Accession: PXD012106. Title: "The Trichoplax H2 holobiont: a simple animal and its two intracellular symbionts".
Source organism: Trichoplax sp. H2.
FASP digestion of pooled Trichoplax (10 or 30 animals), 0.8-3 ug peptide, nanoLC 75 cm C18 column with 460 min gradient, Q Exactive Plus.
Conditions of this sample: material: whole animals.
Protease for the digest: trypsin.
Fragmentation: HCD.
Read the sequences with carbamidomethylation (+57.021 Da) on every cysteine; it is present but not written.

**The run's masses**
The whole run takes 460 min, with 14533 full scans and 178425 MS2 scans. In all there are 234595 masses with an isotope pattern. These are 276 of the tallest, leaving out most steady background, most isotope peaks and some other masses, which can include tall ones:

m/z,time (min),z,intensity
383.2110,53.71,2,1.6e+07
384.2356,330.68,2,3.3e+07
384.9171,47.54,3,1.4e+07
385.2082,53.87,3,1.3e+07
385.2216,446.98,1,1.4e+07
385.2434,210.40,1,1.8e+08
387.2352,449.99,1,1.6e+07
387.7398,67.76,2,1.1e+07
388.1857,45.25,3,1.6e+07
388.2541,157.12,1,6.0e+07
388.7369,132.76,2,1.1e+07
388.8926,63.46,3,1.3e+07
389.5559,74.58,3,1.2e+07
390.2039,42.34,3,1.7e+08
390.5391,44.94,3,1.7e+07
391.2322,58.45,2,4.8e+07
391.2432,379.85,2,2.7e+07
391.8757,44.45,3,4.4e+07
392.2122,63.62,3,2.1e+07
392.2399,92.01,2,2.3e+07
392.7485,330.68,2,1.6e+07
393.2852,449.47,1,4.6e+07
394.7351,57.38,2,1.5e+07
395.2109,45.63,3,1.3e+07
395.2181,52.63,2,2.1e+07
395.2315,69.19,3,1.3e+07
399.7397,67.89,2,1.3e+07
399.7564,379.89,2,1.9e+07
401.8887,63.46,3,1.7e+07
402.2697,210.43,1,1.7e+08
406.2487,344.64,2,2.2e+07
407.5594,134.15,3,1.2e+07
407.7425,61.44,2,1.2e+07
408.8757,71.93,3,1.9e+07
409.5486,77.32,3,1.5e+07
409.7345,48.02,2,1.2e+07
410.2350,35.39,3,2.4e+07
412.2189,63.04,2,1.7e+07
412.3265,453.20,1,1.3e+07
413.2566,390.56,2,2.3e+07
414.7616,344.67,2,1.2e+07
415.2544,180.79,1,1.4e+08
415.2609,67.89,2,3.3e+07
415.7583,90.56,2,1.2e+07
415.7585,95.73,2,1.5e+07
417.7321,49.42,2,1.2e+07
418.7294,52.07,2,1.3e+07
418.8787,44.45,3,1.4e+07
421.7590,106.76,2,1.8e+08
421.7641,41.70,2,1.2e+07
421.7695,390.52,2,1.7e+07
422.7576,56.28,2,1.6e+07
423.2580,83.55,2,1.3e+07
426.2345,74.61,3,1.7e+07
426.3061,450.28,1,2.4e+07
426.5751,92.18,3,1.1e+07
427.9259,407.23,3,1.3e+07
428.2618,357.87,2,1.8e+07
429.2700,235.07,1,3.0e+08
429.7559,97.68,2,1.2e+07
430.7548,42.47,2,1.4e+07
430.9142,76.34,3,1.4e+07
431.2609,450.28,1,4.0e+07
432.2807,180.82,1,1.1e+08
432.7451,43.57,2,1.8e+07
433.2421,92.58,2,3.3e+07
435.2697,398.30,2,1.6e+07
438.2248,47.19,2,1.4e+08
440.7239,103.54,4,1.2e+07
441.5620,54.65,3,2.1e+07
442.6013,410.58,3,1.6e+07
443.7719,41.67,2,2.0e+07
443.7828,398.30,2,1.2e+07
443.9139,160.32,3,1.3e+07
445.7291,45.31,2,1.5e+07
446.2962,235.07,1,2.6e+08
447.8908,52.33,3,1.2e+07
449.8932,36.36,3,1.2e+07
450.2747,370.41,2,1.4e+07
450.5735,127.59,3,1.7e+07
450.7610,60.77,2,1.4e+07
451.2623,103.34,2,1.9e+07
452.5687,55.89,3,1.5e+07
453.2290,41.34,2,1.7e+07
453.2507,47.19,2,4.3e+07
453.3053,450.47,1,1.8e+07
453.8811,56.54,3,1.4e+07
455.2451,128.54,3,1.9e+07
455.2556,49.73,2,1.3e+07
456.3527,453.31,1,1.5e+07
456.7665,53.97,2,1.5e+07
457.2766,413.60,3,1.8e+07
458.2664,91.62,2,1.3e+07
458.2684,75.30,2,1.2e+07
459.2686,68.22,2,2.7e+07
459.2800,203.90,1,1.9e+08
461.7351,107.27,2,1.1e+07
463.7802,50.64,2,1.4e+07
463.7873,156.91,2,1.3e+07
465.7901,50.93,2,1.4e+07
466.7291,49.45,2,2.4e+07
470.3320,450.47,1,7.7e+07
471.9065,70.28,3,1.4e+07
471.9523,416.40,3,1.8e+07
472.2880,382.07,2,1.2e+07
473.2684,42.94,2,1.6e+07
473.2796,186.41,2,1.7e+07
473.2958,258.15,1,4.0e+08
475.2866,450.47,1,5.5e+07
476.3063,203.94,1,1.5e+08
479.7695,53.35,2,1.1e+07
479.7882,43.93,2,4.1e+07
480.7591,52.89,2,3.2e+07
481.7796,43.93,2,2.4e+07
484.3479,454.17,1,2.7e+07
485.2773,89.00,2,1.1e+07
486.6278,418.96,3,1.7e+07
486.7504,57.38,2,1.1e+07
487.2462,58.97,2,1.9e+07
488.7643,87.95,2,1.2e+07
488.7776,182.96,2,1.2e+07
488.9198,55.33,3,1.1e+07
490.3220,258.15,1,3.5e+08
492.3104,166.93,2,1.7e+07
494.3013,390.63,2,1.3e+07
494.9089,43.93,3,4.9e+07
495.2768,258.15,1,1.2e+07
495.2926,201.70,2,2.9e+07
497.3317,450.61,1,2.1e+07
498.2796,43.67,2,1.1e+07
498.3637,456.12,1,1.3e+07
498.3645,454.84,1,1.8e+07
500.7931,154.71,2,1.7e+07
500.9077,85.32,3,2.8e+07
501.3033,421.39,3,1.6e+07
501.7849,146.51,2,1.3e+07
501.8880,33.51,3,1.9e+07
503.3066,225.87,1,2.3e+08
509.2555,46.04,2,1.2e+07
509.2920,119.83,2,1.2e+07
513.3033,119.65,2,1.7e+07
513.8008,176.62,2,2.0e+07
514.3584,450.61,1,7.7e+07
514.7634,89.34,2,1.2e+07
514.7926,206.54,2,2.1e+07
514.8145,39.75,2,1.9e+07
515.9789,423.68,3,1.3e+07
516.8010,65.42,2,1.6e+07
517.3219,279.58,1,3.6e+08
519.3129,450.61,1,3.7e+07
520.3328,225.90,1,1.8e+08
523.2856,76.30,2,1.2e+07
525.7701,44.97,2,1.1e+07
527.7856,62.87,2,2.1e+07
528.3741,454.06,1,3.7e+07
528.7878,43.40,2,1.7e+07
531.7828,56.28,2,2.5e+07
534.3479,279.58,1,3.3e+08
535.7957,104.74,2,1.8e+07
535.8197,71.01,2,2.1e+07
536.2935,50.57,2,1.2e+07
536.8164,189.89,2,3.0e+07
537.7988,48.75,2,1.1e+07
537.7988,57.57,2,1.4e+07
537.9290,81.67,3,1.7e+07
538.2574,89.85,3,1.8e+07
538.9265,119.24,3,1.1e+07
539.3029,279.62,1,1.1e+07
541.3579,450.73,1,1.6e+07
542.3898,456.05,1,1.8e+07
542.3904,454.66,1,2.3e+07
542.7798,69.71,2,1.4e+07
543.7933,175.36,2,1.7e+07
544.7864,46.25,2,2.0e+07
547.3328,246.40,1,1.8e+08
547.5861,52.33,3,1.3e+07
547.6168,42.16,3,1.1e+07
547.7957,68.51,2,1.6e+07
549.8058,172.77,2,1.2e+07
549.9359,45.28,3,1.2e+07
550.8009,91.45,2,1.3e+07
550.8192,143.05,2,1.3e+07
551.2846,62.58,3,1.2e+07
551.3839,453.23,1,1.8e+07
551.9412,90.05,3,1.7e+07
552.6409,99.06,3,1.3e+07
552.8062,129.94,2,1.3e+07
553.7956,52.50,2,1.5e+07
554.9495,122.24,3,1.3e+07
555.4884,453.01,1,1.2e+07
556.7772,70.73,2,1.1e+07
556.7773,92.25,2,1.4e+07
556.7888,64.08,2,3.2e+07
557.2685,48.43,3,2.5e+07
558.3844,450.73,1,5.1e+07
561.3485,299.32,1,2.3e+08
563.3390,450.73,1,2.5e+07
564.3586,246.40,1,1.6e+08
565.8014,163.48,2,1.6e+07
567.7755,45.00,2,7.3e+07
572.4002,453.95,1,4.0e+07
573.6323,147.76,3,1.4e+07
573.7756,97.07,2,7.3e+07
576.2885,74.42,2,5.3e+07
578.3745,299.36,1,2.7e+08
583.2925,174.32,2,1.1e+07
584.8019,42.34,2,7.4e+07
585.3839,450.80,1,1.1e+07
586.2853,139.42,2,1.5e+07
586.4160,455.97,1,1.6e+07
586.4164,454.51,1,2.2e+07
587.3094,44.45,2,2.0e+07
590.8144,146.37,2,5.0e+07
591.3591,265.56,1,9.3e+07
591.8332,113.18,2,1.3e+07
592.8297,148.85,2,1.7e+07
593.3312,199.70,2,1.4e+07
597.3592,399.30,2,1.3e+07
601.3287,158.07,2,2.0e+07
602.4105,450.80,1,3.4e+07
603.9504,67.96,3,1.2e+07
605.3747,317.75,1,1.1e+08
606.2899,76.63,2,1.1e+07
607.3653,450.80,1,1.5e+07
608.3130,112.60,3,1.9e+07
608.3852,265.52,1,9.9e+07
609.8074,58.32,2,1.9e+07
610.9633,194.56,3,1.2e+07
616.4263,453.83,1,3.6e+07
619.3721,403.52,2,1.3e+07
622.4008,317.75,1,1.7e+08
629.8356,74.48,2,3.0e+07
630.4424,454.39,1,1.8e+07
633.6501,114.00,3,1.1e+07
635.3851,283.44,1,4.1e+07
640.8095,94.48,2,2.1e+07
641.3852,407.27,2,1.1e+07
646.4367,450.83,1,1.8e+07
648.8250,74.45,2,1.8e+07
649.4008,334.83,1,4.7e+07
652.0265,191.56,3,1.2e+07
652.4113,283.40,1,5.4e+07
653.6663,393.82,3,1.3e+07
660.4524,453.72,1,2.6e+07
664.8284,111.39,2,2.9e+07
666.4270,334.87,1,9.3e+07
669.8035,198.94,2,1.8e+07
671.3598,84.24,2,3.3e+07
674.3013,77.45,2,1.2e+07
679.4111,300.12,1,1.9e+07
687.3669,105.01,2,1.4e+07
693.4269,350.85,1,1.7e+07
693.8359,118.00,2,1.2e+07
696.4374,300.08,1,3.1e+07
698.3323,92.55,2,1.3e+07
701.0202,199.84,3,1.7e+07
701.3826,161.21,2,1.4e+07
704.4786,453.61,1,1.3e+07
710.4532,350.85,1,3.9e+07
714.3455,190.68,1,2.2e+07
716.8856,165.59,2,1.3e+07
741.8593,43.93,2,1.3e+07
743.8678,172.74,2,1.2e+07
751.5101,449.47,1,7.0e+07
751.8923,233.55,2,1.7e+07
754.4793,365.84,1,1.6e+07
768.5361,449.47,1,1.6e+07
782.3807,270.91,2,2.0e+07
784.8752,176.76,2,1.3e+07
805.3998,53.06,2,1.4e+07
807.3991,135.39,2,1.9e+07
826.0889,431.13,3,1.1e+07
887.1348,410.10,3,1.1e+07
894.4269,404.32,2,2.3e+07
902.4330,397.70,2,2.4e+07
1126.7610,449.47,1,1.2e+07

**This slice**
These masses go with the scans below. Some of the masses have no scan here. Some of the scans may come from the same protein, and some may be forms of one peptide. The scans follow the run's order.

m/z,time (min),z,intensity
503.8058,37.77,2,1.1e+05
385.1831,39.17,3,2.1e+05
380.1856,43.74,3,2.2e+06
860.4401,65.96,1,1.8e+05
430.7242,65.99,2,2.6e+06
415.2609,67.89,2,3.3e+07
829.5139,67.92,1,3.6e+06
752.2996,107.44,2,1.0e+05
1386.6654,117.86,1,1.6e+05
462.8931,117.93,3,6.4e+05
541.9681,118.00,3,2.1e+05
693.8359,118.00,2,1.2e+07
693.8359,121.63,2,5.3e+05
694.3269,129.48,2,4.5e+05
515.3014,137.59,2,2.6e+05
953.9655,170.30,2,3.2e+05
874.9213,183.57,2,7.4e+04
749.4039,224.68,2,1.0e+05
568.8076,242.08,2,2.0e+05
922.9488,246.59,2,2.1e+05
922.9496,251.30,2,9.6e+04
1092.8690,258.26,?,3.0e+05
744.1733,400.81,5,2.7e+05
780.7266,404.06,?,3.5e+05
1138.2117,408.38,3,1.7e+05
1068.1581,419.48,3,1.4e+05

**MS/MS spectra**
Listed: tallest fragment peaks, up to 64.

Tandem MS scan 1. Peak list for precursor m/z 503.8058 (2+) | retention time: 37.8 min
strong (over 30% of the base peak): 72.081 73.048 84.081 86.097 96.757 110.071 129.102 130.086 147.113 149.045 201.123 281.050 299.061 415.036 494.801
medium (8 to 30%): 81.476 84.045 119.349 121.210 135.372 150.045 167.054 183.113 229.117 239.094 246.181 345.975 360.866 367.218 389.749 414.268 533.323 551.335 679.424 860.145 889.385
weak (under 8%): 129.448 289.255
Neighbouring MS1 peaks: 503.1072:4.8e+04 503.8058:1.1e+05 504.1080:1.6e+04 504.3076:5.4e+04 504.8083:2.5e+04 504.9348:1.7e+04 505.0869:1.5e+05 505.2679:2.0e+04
Possible identities:
1. EVVKHPAVK | 0.99
Ions assigned: 72.08 imm V | 84.05 imm E-H2O | 84.08 imm K-NH3 | 110.07 imm H | 129.10 y1-H2O | 130.09 y1-NH3 | 147.11 y1 | 201.12 a2 | 229.12 b2 | 246.18 y2 | 389.75 y7++ | 414.27 y4 | 494.80 parent-H2O++ | 551.34 y5 | 679.42 y6

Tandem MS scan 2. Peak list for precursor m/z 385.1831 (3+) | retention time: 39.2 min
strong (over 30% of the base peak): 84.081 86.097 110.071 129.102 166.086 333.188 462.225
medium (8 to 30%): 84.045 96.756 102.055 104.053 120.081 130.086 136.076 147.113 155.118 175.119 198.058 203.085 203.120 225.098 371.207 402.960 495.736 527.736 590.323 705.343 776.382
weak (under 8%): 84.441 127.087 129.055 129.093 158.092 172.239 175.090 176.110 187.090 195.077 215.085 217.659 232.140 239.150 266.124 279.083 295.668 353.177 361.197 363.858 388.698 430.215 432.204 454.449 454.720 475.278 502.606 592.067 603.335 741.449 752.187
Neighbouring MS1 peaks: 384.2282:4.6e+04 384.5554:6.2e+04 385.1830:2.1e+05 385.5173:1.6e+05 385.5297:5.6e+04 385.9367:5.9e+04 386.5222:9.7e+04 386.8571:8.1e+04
Possible identities:
1. VMM(+15.99)ADKETGR | 0.75
2. VM(+15.99)MADKETGR | 0.20
The fragments leave the site open.
Ions assigned (first sequence): 84.05 imm E-H2O | 84.08 imm K-NH3 | 102.06 imm E | 104.05 imm M | 158.09 y1-NH3 | 175.12 y1 | 203.12 a2 | 232.14 y2 | 295.67 y5++ | 333.19 y3 | 353.18 y6++ | 388.70 y7++ | 462.23 y4 | 495.74 y9-CH4SO++ | 527.74 y9++ | 590.32 y5 | 705.34 y6 | 776.38 y7

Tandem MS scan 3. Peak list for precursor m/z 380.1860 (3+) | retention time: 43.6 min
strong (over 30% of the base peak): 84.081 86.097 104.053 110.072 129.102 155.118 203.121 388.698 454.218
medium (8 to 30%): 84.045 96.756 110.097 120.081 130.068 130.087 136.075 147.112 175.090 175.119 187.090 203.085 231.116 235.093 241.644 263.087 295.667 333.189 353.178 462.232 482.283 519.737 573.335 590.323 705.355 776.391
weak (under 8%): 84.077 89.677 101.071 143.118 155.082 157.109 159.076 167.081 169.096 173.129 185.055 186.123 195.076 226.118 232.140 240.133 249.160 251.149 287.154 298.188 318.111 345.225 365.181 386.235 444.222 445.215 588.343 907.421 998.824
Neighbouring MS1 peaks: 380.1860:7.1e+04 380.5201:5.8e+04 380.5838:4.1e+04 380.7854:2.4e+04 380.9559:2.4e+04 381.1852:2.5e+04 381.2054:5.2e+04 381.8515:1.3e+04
Possible identities:
1. VMMADKETGR with an M+1 precursor | 0.99
Ions assigned: 84.05 imm E-H2O | 84.08 imm K-NH3 | 104.05 imm M | 157.11 y1-H2O | 175.12 y1 | 203.12 a2 | 231.12 b2 | 232.14 y2 | 287.15 y5-NH3++ | 295.67 y5++ | 318.11 internal-MAD | 333.19 y3 | 353.18 y6++ | 388.70 y7++ | 444.22 y4-H2O | 445.22 y8-H2O++ | 454.22 y8++ | 462.23 y4 | 519.74 y9++ | 590.32 y5 | 705.36 y6 | 776.39 y7 | 907.42 y8

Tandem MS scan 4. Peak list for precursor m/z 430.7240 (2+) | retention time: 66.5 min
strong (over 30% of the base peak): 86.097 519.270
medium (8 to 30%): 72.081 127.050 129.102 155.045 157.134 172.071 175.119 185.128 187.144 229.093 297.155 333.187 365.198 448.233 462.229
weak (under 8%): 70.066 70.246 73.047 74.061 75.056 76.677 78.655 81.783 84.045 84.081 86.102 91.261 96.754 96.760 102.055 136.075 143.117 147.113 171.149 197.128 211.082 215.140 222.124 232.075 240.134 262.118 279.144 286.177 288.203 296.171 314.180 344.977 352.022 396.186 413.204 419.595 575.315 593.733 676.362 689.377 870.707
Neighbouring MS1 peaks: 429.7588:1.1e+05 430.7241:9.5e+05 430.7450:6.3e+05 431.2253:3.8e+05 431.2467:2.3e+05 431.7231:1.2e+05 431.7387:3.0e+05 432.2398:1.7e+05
Possible identities:
1. GNGIACIR | 0.99
Ions assigned: 86.10 imm L/I | 155.05 b2-NH3 | 172.07 b2 | 175.12 y1 | 211.08 b3-H2O | 229.09 b3 | 232.08 internal-AC | 288.20 y2 | 396.19 b5-NH3 | 448.23 y3 | 519.27 y4 | 689.38 y6
Probably mixed in: LATLEGTR (2+, m/z 430.74): 185.13 b2 | 286.18 b3 | 333.19 y3 | 462.23 y4 | 575.32 y5 | 676.36 y6

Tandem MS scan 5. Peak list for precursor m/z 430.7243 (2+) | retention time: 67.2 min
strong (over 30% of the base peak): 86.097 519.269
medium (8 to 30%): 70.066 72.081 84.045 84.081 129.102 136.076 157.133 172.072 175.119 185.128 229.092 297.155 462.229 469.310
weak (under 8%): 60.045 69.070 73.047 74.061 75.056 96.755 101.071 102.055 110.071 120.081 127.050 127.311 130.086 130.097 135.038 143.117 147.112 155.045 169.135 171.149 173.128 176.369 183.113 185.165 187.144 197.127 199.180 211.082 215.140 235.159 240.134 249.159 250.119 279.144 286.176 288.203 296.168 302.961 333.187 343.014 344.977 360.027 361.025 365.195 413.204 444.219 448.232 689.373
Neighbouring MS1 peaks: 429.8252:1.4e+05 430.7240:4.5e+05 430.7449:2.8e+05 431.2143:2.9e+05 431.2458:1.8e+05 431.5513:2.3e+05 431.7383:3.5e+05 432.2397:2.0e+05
Same precursor as scan 4. The peaks in common include scan 4's b2, b3, y1, y2, y3, y4 and y6.
Possible identities:
1. GNGIACIR | 0.99
Ions assigned: 86.10 imm L/I | 155.05 b2-NH3 | 157.13 internal-IA-CO | 172.07 b2 | 175.12 y1 | 185.13 internal-IA | 211.08 b3-H2O | 229.09 b3 | 288.20 y2 | 448.23 y3 | 519.27 y4 | 689.37 y6

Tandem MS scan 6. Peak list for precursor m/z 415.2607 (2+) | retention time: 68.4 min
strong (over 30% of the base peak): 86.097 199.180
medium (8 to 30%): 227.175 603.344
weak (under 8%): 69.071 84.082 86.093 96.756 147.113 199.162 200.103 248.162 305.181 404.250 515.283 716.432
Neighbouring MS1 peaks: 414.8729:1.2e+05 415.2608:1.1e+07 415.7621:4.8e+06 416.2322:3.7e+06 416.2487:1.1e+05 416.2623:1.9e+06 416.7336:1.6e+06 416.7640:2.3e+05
Possible identities:
1. ILAQVGTK | 0.99
Ions assigned: 84.08 imm K-NH3 | 86.10 imm L/I | 147.11 y1 | 199.18 a2 | 200.10 internal-AQ | 227.18 b2 | 248.16 y2 | 305.18 y3 | 404.25 y4 | 515.28 y5-NH3 | 603.34 y6 | 716.43 y7

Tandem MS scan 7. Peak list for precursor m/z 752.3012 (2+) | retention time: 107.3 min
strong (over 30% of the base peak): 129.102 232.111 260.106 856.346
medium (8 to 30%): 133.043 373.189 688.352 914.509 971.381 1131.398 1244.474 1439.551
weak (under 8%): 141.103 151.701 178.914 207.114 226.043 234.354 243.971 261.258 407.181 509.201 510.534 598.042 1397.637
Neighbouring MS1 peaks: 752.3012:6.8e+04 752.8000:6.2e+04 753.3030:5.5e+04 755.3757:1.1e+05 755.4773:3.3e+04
Possible identities:
1. CVICDPSYCSDK | 0.90
Ions assigned: 129.10 y1-H2O | 133.04 a1 | 232.11 a2 | 260.11 b2 | 373.19 b3 | 509.20 y4 | 856.35 y7 | 971.38 y8 | 1131.40 y9 | 1244.47 y10

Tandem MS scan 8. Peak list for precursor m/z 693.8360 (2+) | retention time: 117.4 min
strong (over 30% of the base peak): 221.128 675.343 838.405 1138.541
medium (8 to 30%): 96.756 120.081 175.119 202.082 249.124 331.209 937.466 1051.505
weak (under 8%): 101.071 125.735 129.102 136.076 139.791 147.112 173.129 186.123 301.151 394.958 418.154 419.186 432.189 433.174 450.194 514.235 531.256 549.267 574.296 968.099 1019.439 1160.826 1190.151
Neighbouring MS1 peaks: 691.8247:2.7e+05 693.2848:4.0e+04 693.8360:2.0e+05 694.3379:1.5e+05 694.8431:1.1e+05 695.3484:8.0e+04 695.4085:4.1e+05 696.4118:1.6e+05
Possible identities:
1. TFSNVYTNEGVR | 0.99
Ions assigned: 120.08 imm F | 136.08 imm Y | 175.12 y1 | 202.08 internal-SN | 221.13 a2 | 249.12 b2 | 301.15 internal-SNV | 331.21 y3 | 432.19 b4-H2O | 433.17 b4-NH3 | 450.19 b4 | 531.26 b5-H2O | 549.27 b5 | 574.30 y5 | 675.34 y6 | 838.41 y7 | 937.47 y8 | 1051.51 y9 | 1138.54 y10

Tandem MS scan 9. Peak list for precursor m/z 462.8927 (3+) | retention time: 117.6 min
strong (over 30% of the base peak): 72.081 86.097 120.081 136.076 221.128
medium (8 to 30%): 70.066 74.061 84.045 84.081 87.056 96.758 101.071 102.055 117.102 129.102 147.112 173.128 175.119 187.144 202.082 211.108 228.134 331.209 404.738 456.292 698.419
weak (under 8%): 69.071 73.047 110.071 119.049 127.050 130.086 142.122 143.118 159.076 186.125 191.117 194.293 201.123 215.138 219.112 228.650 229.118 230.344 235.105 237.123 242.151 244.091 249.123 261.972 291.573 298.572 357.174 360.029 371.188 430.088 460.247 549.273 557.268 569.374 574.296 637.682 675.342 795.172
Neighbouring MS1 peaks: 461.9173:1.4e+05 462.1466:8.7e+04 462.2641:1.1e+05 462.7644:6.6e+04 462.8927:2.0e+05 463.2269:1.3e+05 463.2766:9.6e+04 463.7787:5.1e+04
The same neutral mass as scan 8, at another charge and at about the same time. Recurring here: scan 8's b2, b5, y1, y3, y5 and y6.
Possible identities:
1. TFSNVYTNEGVR | 0.99
Ions assigned: 72.08 imm V | 74.06 a1 | 84.05 imm E-H2O | 87.06 imm N | 102.06 imm E | 120.08 imm F | 136.08 imm Y | 175.12 y1 | 202.08 internal-SN | 221.13 a2 | 244.09 internal-NE | 249.12 b2 | 331.21 y3 | 460.25 y4 | 549.27 b5 | 557.27 y5-NH3 | 574.30 y5 | 675.34 y6

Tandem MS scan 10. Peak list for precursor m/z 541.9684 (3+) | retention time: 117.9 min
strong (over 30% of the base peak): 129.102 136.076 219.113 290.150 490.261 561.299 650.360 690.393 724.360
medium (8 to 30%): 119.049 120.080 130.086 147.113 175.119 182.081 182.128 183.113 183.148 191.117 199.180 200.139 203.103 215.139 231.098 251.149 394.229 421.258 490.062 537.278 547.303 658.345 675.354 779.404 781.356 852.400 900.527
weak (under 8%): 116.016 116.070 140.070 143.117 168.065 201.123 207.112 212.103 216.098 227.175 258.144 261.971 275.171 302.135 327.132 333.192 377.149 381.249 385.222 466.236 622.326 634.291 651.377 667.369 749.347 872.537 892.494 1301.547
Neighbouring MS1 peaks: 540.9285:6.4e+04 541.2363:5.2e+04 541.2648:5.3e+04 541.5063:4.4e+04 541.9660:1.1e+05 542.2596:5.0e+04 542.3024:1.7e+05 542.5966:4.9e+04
Possible identities:
1. AVLHPTAPLYASQQK | 0.99
Ions assigned: 129.10 y1-H2O | 130.09 y1-NH3 | 136.08 imm Y | 143.12 a2 | 147.11 y1 | 258.14 y2-NH3 | 275.17 y2 | 385.22 b8-H2O++ | 394.23 b8++ | 421.26 b4 | 490.26 y4 | 561.30 y5 | 690.39 b7 | 724.36 y6 | 872.54 a9 | 900.53 b9

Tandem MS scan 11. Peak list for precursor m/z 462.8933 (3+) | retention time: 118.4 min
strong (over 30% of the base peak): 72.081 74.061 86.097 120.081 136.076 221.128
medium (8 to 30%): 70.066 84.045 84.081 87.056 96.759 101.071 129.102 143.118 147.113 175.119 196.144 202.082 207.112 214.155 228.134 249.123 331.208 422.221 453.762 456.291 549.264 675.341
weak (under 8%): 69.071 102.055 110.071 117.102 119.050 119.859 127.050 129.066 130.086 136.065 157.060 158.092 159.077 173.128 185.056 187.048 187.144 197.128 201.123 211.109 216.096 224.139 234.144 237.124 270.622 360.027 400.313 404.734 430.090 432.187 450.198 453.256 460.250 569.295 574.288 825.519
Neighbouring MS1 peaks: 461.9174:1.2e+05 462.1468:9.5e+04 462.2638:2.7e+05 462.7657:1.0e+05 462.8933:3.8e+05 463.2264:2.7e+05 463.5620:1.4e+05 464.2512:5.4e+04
Same neutral mass as scan 8, in a different charge state. The peaks in common include that scan's b2, b4, b5, y1, y3, y5 and y6.
Possible identities:
1. TFSNVYTNEGVR | 0.99
Ions assigned: 72.08 imm V | 74.06 a1 | 84.05 imm E-H2O | 87.06 imm N | 102.06 imm E | 120.08 imm F | 136.08 imm Y | 158.09 y1-NH3 | 175.12 y1 | 202.08 internal-SN | 216.10 internal-TN | 221.13 a2 | 249.12 b2 | 331.21 y3 | 432.19 b4-H2O | 450.20 b4 | 460.25 y4 | 549.26 b5 | 574.29 y5 | 675.34 y6

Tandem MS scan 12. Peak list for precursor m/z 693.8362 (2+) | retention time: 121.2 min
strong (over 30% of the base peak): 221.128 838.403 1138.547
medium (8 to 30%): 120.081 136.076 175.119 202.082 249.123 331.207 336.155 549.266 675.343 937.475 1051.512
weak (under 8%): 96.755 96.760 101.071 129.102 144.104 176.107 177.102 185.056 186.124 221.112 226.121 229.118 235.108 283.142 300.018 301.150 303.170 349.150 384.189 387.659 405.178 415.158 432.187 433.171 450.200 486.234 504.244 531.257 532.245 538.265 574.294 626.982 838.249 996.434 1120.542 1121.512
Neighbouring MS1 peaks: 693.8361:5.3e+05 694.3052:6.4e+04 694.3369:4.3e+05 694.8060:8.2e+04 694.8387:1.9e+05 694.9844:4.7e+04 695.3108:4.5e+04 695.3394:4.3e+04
The same neutral mass as scan 11, at another charge, but 3 min later. Shared peaks include scan 11's b2, b4, b5, y1, y3, y5 and y6.
Possible identities:
1. TFSNVYTNEGVR | 0.99
Ions assigned: 120.08 imm F | 136.08 imm Y | 175.12 y1 | 202.08 internal-SN | 221.13 a2 | 235.11 internal-FS | 249.12 b2 | 283.14 internal-SNV-H2O | 301.15 internal-SNV | 331.21 y3 | 336.16 b3 | 349.15 internal-FSN | 432.19 b4-H2O | 433.17 b4-NH3 | 450.20 b4 | 531.26 b5-H2O | 532.25 b5-NH3 | 549.27 b5 | 574.29 y5 | 675.34 y6 | 838.40 y7 | 937.48 y8 | 1051.51 y9 | 1120.54 y10-H2O | 1121.51 y10-NH3 | 1138.55 y10

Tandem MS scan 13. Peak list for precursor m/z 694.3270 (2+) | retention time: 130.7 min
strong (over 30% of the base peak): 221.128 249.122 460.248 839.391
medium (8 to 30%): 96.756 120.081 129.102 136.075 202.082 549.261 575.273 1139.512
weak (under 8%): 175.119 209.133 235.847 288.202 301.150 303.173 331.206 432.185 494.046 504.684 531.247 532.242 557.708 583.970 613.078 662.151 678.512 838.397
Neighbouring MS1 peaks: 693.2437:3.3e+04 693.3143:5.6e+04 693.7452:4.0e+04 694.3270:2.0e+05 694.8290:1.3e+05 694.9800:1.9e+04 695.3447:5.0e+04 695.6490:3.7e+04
Against scan 11, this peptide measures about 0.98 Da heavier. The peaks in common include scan 11's b2, b5, y1, y3 and y4. Moved by the same mass: that scan's y5 to 575.27.
Possible identities:
1. TFSNVYTN(+0.98)EGVR | 0.99
Ions assigned: 120.08 imm F | 136.08 imm Y | 175.12 y1 | 202.08 internal-SN | 221.13 a2 | 249.12 b2 | 301.15 internal-SNV | 331.21 y3 | 432.19 b4-H2O | 460.25 y4 | 531.25 b5-H2O | 532.24 b5-NH3 | 549.26 b5 | 575.27 y5 | 839.39 y7 | 1139.51 y10

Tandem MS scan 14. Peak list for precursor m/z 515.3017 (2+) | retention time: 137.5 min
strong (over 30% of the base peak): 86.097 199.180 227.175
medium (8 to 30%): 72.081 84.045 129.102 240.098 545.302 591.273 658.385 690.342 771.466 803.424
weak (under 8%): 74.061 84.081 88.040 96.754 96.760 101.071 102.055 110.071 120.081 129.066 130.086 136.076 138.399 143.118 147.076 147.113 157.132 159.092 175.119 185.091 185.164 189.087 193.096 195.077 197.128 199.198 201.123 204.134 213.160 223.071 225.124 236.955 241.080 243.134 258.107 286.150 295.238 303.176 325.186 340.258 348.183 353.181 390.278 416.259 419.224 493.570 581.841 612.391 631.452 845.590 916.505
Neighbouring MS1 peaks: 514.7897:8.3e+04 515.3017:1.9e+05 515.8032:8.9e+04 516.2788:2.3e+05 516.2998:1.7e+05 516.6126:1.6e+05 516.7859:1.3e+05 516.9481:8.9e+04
Possible identities:
1. ILLVGDAGSGK | 0.99
Ions assigned: 72.08 imm V | 84.08 imm K-NH3 | 86.10 imm L/I | 88.04 imm D | 101.07 internal-AG-CO | 129.07 internal-AG | 129.10 y1-H2O | 130.09 y1-NH3 | 147.11 y1 | 185.16 internal-LV-CO | 199.18 a2 | 204.13 y2 | 213.16 internal-LV | 227.18 b2 | 340.26 b3 | 348.18 y4 | 419.22 y5 | 591.27 y7 | 690.34 y8 | 803.42 y9 | 916.51 y10

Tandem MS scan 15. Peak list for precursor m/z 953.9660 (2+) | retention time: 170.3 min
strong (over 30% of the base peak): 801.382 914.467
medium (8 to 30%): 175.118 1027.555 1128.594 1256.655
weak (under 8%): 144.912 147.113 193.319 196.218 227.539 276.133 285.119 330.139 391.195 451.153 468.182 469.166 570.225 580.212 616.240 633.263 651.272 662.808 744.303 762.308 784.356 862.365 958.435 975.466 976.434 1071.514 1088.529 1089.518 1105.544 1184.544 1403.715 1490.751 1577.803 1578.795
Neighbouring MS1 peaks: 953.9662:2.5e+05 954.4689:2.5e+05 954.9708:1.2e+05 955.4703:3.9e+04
Possible identities:
1. AGNSSSFQTIIPANQTDR | 0.99
Ions assigned: 175.12 y1 | 276.13 internal-FQ | 330.14 b4 | 391.20 y3 | 633.26 b7-H2O | 651.27 b7 | 762.31 b8-NH3 | 784.36 y7-NH3 | 801.38 y7 | 862.37 b9-H2O | 914.47 y8 | 976.43 b10-NH3 | 1027.56 y9 | 1088.53 b11-H2O | 1089.52 b11-NH3 | 1128.59 y10 | 1256.66 y11 | 1403.72 y12 | 1490.75 y13 | 1577.80 y14 | 1578.80 y14 iso1

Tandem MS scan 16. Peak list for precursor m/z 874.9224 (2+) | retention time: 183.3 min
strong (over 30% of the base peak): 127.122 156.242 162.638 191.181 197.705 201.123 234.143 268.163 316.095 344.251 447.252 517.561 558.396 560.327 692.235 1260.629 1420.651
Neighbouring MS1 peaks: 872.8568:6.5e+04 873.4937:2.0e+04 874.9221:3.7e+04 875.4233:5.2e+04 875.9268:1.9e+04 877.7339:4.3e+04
Possible identities:
1. VTQCEIDEDVINVSK | 0.90
Ions assigned: 201.12 b2 | 234.14 y2 | 447.25 y4 | 1260.63 y11 | 1420.65 y12

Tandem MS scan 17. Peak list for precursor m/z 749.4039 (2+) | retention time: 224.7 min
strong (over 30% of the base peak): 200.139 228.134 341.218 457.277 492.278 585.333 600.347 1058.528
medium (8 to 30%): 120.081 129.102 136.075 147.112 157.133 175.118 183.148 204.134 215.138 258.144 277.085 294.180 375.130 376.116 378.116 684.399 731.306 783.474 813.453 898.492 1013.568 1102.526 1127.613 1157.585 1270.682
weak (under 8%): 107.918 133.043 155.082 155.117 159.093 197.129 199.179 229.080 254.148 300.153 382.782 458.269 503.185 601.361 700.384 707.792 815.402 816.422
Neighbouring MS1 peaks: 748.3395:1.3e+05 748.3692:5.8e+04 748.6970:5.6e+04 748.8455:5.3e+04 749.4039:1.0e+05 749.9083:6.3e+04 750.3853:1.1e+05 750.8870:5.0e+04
Possible identities:
1. NILVCDVVGAPGVGK | 0.90
Ions assigned: 129.10 y1-H2O | 133.04 imm C(cam) | 147.11 y1 | 155.08 internal-PG | 200.14 a2 | 204.13 y2 | 228.13 b2 | 254.15 internal-PGV | 341.22 b3 | 375.13 internal-VCD | 457.28 y5 | 585.33 y7 | 684.40 y8 | 783.47 y9 | 898.49 y10 | 1058.53 y11 | 1157.59 y12 | 1270.68 y13

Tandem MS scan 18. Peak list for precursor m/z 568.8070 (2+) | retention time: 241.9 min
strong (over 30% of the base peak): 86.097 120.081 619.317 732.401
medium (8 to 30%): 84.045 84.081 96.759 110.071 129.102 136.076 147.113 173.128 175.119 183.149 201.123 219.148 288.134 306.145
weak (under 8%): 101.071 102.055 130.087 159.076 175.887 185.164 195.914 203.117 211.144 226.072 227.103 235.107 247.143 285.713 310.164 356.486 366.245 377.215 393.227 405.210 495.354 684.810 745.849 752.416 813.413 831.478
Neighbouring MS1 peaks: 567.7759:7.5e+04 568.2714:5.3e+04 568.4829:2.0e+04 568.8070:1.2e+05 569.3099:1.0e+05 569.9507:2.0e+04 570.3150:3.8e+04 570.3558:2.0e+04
Possible identities:
1. ASFVLPEFAR | 0.75
Ions assigned: 84.05 imm E-H2O | 86.10 imm L/I | 102.06 imm E | 120.08 imm F | 159.08 b2 | 175.12 y1 | 183.15 internal-LP-CO | 211.14 internal-LP | 219.15 internal-FV-CO | 227.10 internal-PE | 235.11 internal-SF | 247.14 internal-FV | 288.13 b3-H2O | 306.15 b3 | 310.16 y5++ | 377.22 a4 | 393.23 y3 | 405.21 b4 | 619.32 y5 | 732.40 y6 | 831.48 y7

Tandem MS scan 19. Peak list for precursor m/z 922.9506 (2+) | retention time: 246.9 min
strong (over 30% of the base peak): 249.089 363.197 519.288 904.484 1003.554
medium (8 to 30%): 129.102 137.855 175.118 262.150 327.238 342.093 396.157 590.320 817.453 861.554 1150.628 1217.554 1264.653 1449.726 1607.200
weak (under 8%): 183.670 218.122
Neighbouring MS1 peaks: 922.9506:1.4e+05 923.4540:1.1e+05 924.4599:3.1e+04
Possible identities:
1. M(+15.99)TFGQNFVSGGLAGVTSR | 0.99
Ions assigned: 175.12 y1 | 249.09 b2 | 262.15 y2 | 363.20 y3 | 396.16 b3 | 519.29 y5 | 590.32 y6 | 817.45 y9 | 904.48 y10 | 1003.55 y11 | 1150.63 y12 | 1264.65 y13 | 1449.73 y15

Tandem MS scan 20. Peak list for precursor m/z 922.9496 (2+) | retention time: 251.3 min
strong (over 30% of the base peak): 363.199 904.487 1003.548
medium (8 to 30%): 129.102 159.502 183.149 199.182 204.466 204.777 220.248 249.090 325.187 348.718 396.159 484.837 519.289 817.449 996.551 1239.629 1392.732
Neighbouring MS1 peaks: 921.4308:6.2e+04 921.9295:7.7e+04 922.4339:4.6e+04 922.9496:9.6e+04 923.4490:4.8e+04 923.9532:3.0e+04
The same precursor as scan 19, but 4 min later. Shared peaks include that scan's b2, b3, y3, y5, y9, y10 and y11.
Possible identities:
1. M(+15.99)TFGQNFVSGGLAGVTSR | 0.90
Ions assigned: 249.09 b2 | 363.20 y3 | 396.16 b3 | 519.29 y5 | 817.45 y9 | 904.49 y10 | 1003.55 y11 | 1392.73 y14

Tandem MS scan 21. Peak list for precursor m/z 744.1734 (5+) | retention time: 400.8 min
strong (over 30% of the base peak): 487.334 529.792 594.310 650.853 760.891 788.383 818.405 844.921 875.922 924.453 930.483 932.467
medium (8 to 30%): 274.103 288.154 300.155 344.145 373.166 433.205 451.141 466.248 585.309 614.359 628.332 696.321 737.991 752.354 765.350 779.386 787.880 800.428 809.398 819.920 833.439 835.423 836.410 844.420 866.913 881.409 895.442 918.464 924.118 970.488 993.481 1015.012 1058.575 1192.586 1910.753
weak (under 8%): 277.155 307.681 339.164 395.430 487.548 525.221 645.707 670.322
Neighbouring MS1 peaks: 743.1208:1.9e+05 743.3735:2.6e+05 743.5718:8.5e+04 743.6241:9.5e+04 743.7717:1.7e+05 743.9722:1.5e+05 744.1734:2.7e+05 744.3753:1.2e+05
Possible identities:
1. FGLDSNTAAFTGHAIALYLDDGYLEKPCADAIKR with an M+3 precursor | 0.90
Ions assigned: 277.16 internal-LY | 300.16 internal-DAI | 344.15 internal-LDD | 433.21 b4 | 451.14 internal-DDGY | 487.33 y4 | 529.79 y9++ | 585.31 y10-H2O++ | 594.31 y10++ | 650.85 y11++ | 752.35 b15++ | 760.89 y13++ | 787.88 b16++ | 788.38 b16++ iso1 | 809.40 y14-H2O++ | 818.41 y14++ | 833.44 y7 | 835.42 b17-H2O++ | 844.42 b17++ | 844.92 b17++ iso1 | 866.91 y15-H2O++ | 875.92 y15++ | 930.48 y8 | 932.47 y16++ | 1058.58 y9

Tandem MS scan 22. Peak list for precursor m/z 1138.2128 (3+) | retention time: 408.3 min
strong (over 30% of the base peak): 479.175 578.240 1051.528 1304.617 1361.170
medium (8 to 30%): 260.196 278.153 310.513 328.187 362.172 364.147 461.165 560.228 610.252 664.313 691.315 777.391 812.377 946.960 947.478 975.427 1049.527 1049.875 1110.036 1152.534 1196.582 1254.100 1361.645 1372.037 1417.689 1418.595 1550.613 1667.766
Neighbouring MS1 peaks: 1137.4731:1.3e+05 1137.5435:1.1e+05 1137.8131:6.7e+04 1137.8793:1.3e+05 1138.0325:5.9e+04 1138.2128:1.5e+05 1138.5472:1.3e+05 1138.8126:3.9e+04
Possible identities:
1. SEFDVIITDSSDPIGPASSLFEKEYYELMK with an M+2 precursor | 0.60
Ions assigned: 278.15 y2 | 328.19 internal-DVI | 362.17 internal-FDV | 364.15 b3 | 461.17 b4-H2O | 479.18 b4 | 560.23 b5-H2O | 578.24 b5 | 1051.53 y18++ | 1361.65 y10-H2O

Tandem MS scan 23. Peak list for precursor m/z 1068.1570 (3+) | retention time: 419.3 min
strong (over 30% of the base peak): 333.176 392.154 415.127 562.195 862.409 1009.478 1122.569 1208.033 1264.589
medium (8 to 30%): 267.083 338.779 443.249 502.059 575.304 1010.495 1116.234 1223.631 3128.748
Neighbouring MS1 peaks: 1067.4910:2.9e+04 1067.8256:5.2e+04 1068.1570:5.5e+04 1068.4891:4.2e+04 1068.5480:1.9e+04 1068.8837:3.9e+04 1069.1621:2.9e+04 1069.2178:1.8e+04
Possible identities:
1. NNYYGAESASMSPLESLYTLFGETLEGEK with an M+2 precursor | 0.85
Ions assigned: 333.18 y3 | 392.15 b3 | 443.25 internal-LESL | 575.30 y5 | 862.41 y8 | 1009.48 y9 | 1122.57 y10 | 1223.63 y11

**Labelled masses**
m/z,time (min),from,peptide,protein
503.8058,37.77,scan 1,EVVKHPAVK,Spermidine synthase (B3S011)
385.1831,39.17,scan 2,VMM(+15.99)ADKETGR (site uncertain),Solute carrier family 25 member 43 (B3RW99)
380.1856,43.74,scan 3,VMMADKETGR with an M+1 precursor,Solute carrier family 25 member 43 (B3RW99)
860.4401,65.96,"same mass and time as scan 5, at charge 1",GNGIACIR,Solute carrier family 25 member 43 (B3RW99)
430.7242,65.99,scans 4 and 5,GNGIACIR,Solute carrier family 25 member 43 (B3RW99)
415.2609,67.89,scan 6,ILAQVGTK,Solute carrier family 25 member 43 (B3RW99)
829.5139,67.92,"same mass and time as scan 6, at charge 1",ILAQVGTK,Solute carrier family 25 member 43 (B3RW99)
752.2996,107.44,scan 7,CVICDPSYCSDK,Rab GDP dissociation inhibitor (B3RUT2)
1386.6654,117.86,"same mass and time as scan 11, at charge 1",TFSNVYTNEGVR,Solute carrier family 25 member 43 (B3RW99)
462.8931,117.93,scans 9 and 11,TFSNVYTNEGVR,Solute carrier family 25 member 43 (B3RW99)
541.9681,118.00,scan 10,AVLHPTAPLYASQQK,Mitochondrial Rho GTPase (B3SDQ1)
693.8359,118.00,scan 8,TFSNVYTNEGVR,Solute carrier family 25 member 43 (B3RW99)
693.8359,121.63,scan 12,TFSNVYTNEGVR,Solute carrier family 25 member 43 (B3RW99)
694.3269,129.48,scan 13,TFSNVYTN(+0.98)EGVR,Solute carrier family 25 member 43 (B3RW99)
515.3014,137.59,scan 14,ILLVGDAGSGK,Mitochondrial Rho GTPase (B3SDQ1)
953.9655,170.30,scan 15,AGNSSSFQTIIPANQTDR,Rab GDP dissociation inhibitor (B3RUT2)
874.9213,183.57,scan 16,VTQCEIDEDVINVSK,Spermidine synthase (B3S011)
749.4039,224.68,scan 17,NILVCDVVGAPGVGK,Mitochondrial Rho GTPase (B3SDQ1)
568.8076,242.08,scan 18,ASFVLPEFAR (uncertain),"Spermidine synthase (B3S011), if the peptide is right"
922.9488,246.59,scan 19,M(+15.99)TFGQNFVSGGLAGVTSR,Solute carrier family 25 member 43 (B3RW99)
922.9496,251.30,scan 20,M(+15.99)TFGQNFVSGGLAGVTSR,Solute carrier family 25 member 43 (B3RW99)
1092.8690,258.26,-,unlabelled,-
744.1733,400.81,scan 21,FGLDSNTAAFTGHAIALYLDDGYLEKPCADAIKR with an M+3 precursor,Rab GDP dissociation inhibitor (B3RUT2)
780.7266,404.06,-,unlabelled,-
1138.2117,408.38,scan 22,SEFDVIITDSSDPIGPASSLFEKEYYELMK with an M+2 precursor (uncertain),"Spermidine synthase (B3S011), if the peptide is right"
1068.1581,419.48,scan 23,NNYYGAESASMSPLESLYTLFGETLEGEK with an M+2 precursor,Rab GDP dissociation inhibitor (B3RUT2)

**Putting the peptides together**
- Scans 1 and 16: 2 peptides of Spermidine synthase (TRIADDRAFT_57643, B3S011, Trichoplax adhaerens). These scans cover residues 108-116 and 118-132 of its 291 residues. Scans 18 and 22 may belong here too.
- Scans 2, 3, 4, 5, 6, 8, 9, 11, 12, 13, 19 and 20: 5 peptides of Solute carrier family 25 member 43 (TRIADDRAFT_36034, B3RW99, Trichoplax adhaerens). These scans cover residues 10-27, 38-45, 54-65, 70-77 and 94-103 of its 333 residues.
- Scans 7, 15, 21 and 23: 4 peptides of Rab GDP dissociation inhibitor (TRIADDRAFT_23368, B3RUT2, Trichoplax adhaerens). These scans cover residues 36-64, 175-208, 279-290 and 311-328 of its 444 residues.
- Scans 10, 14 and 17: 3 peptides of Mitochondrial Rho GTPase (TRIADDRAFT_34083, B3SDQ1, Trichoplax adhaerens). These scans cover residues 7-17, 165-179 and 417-431 of its 586 residues.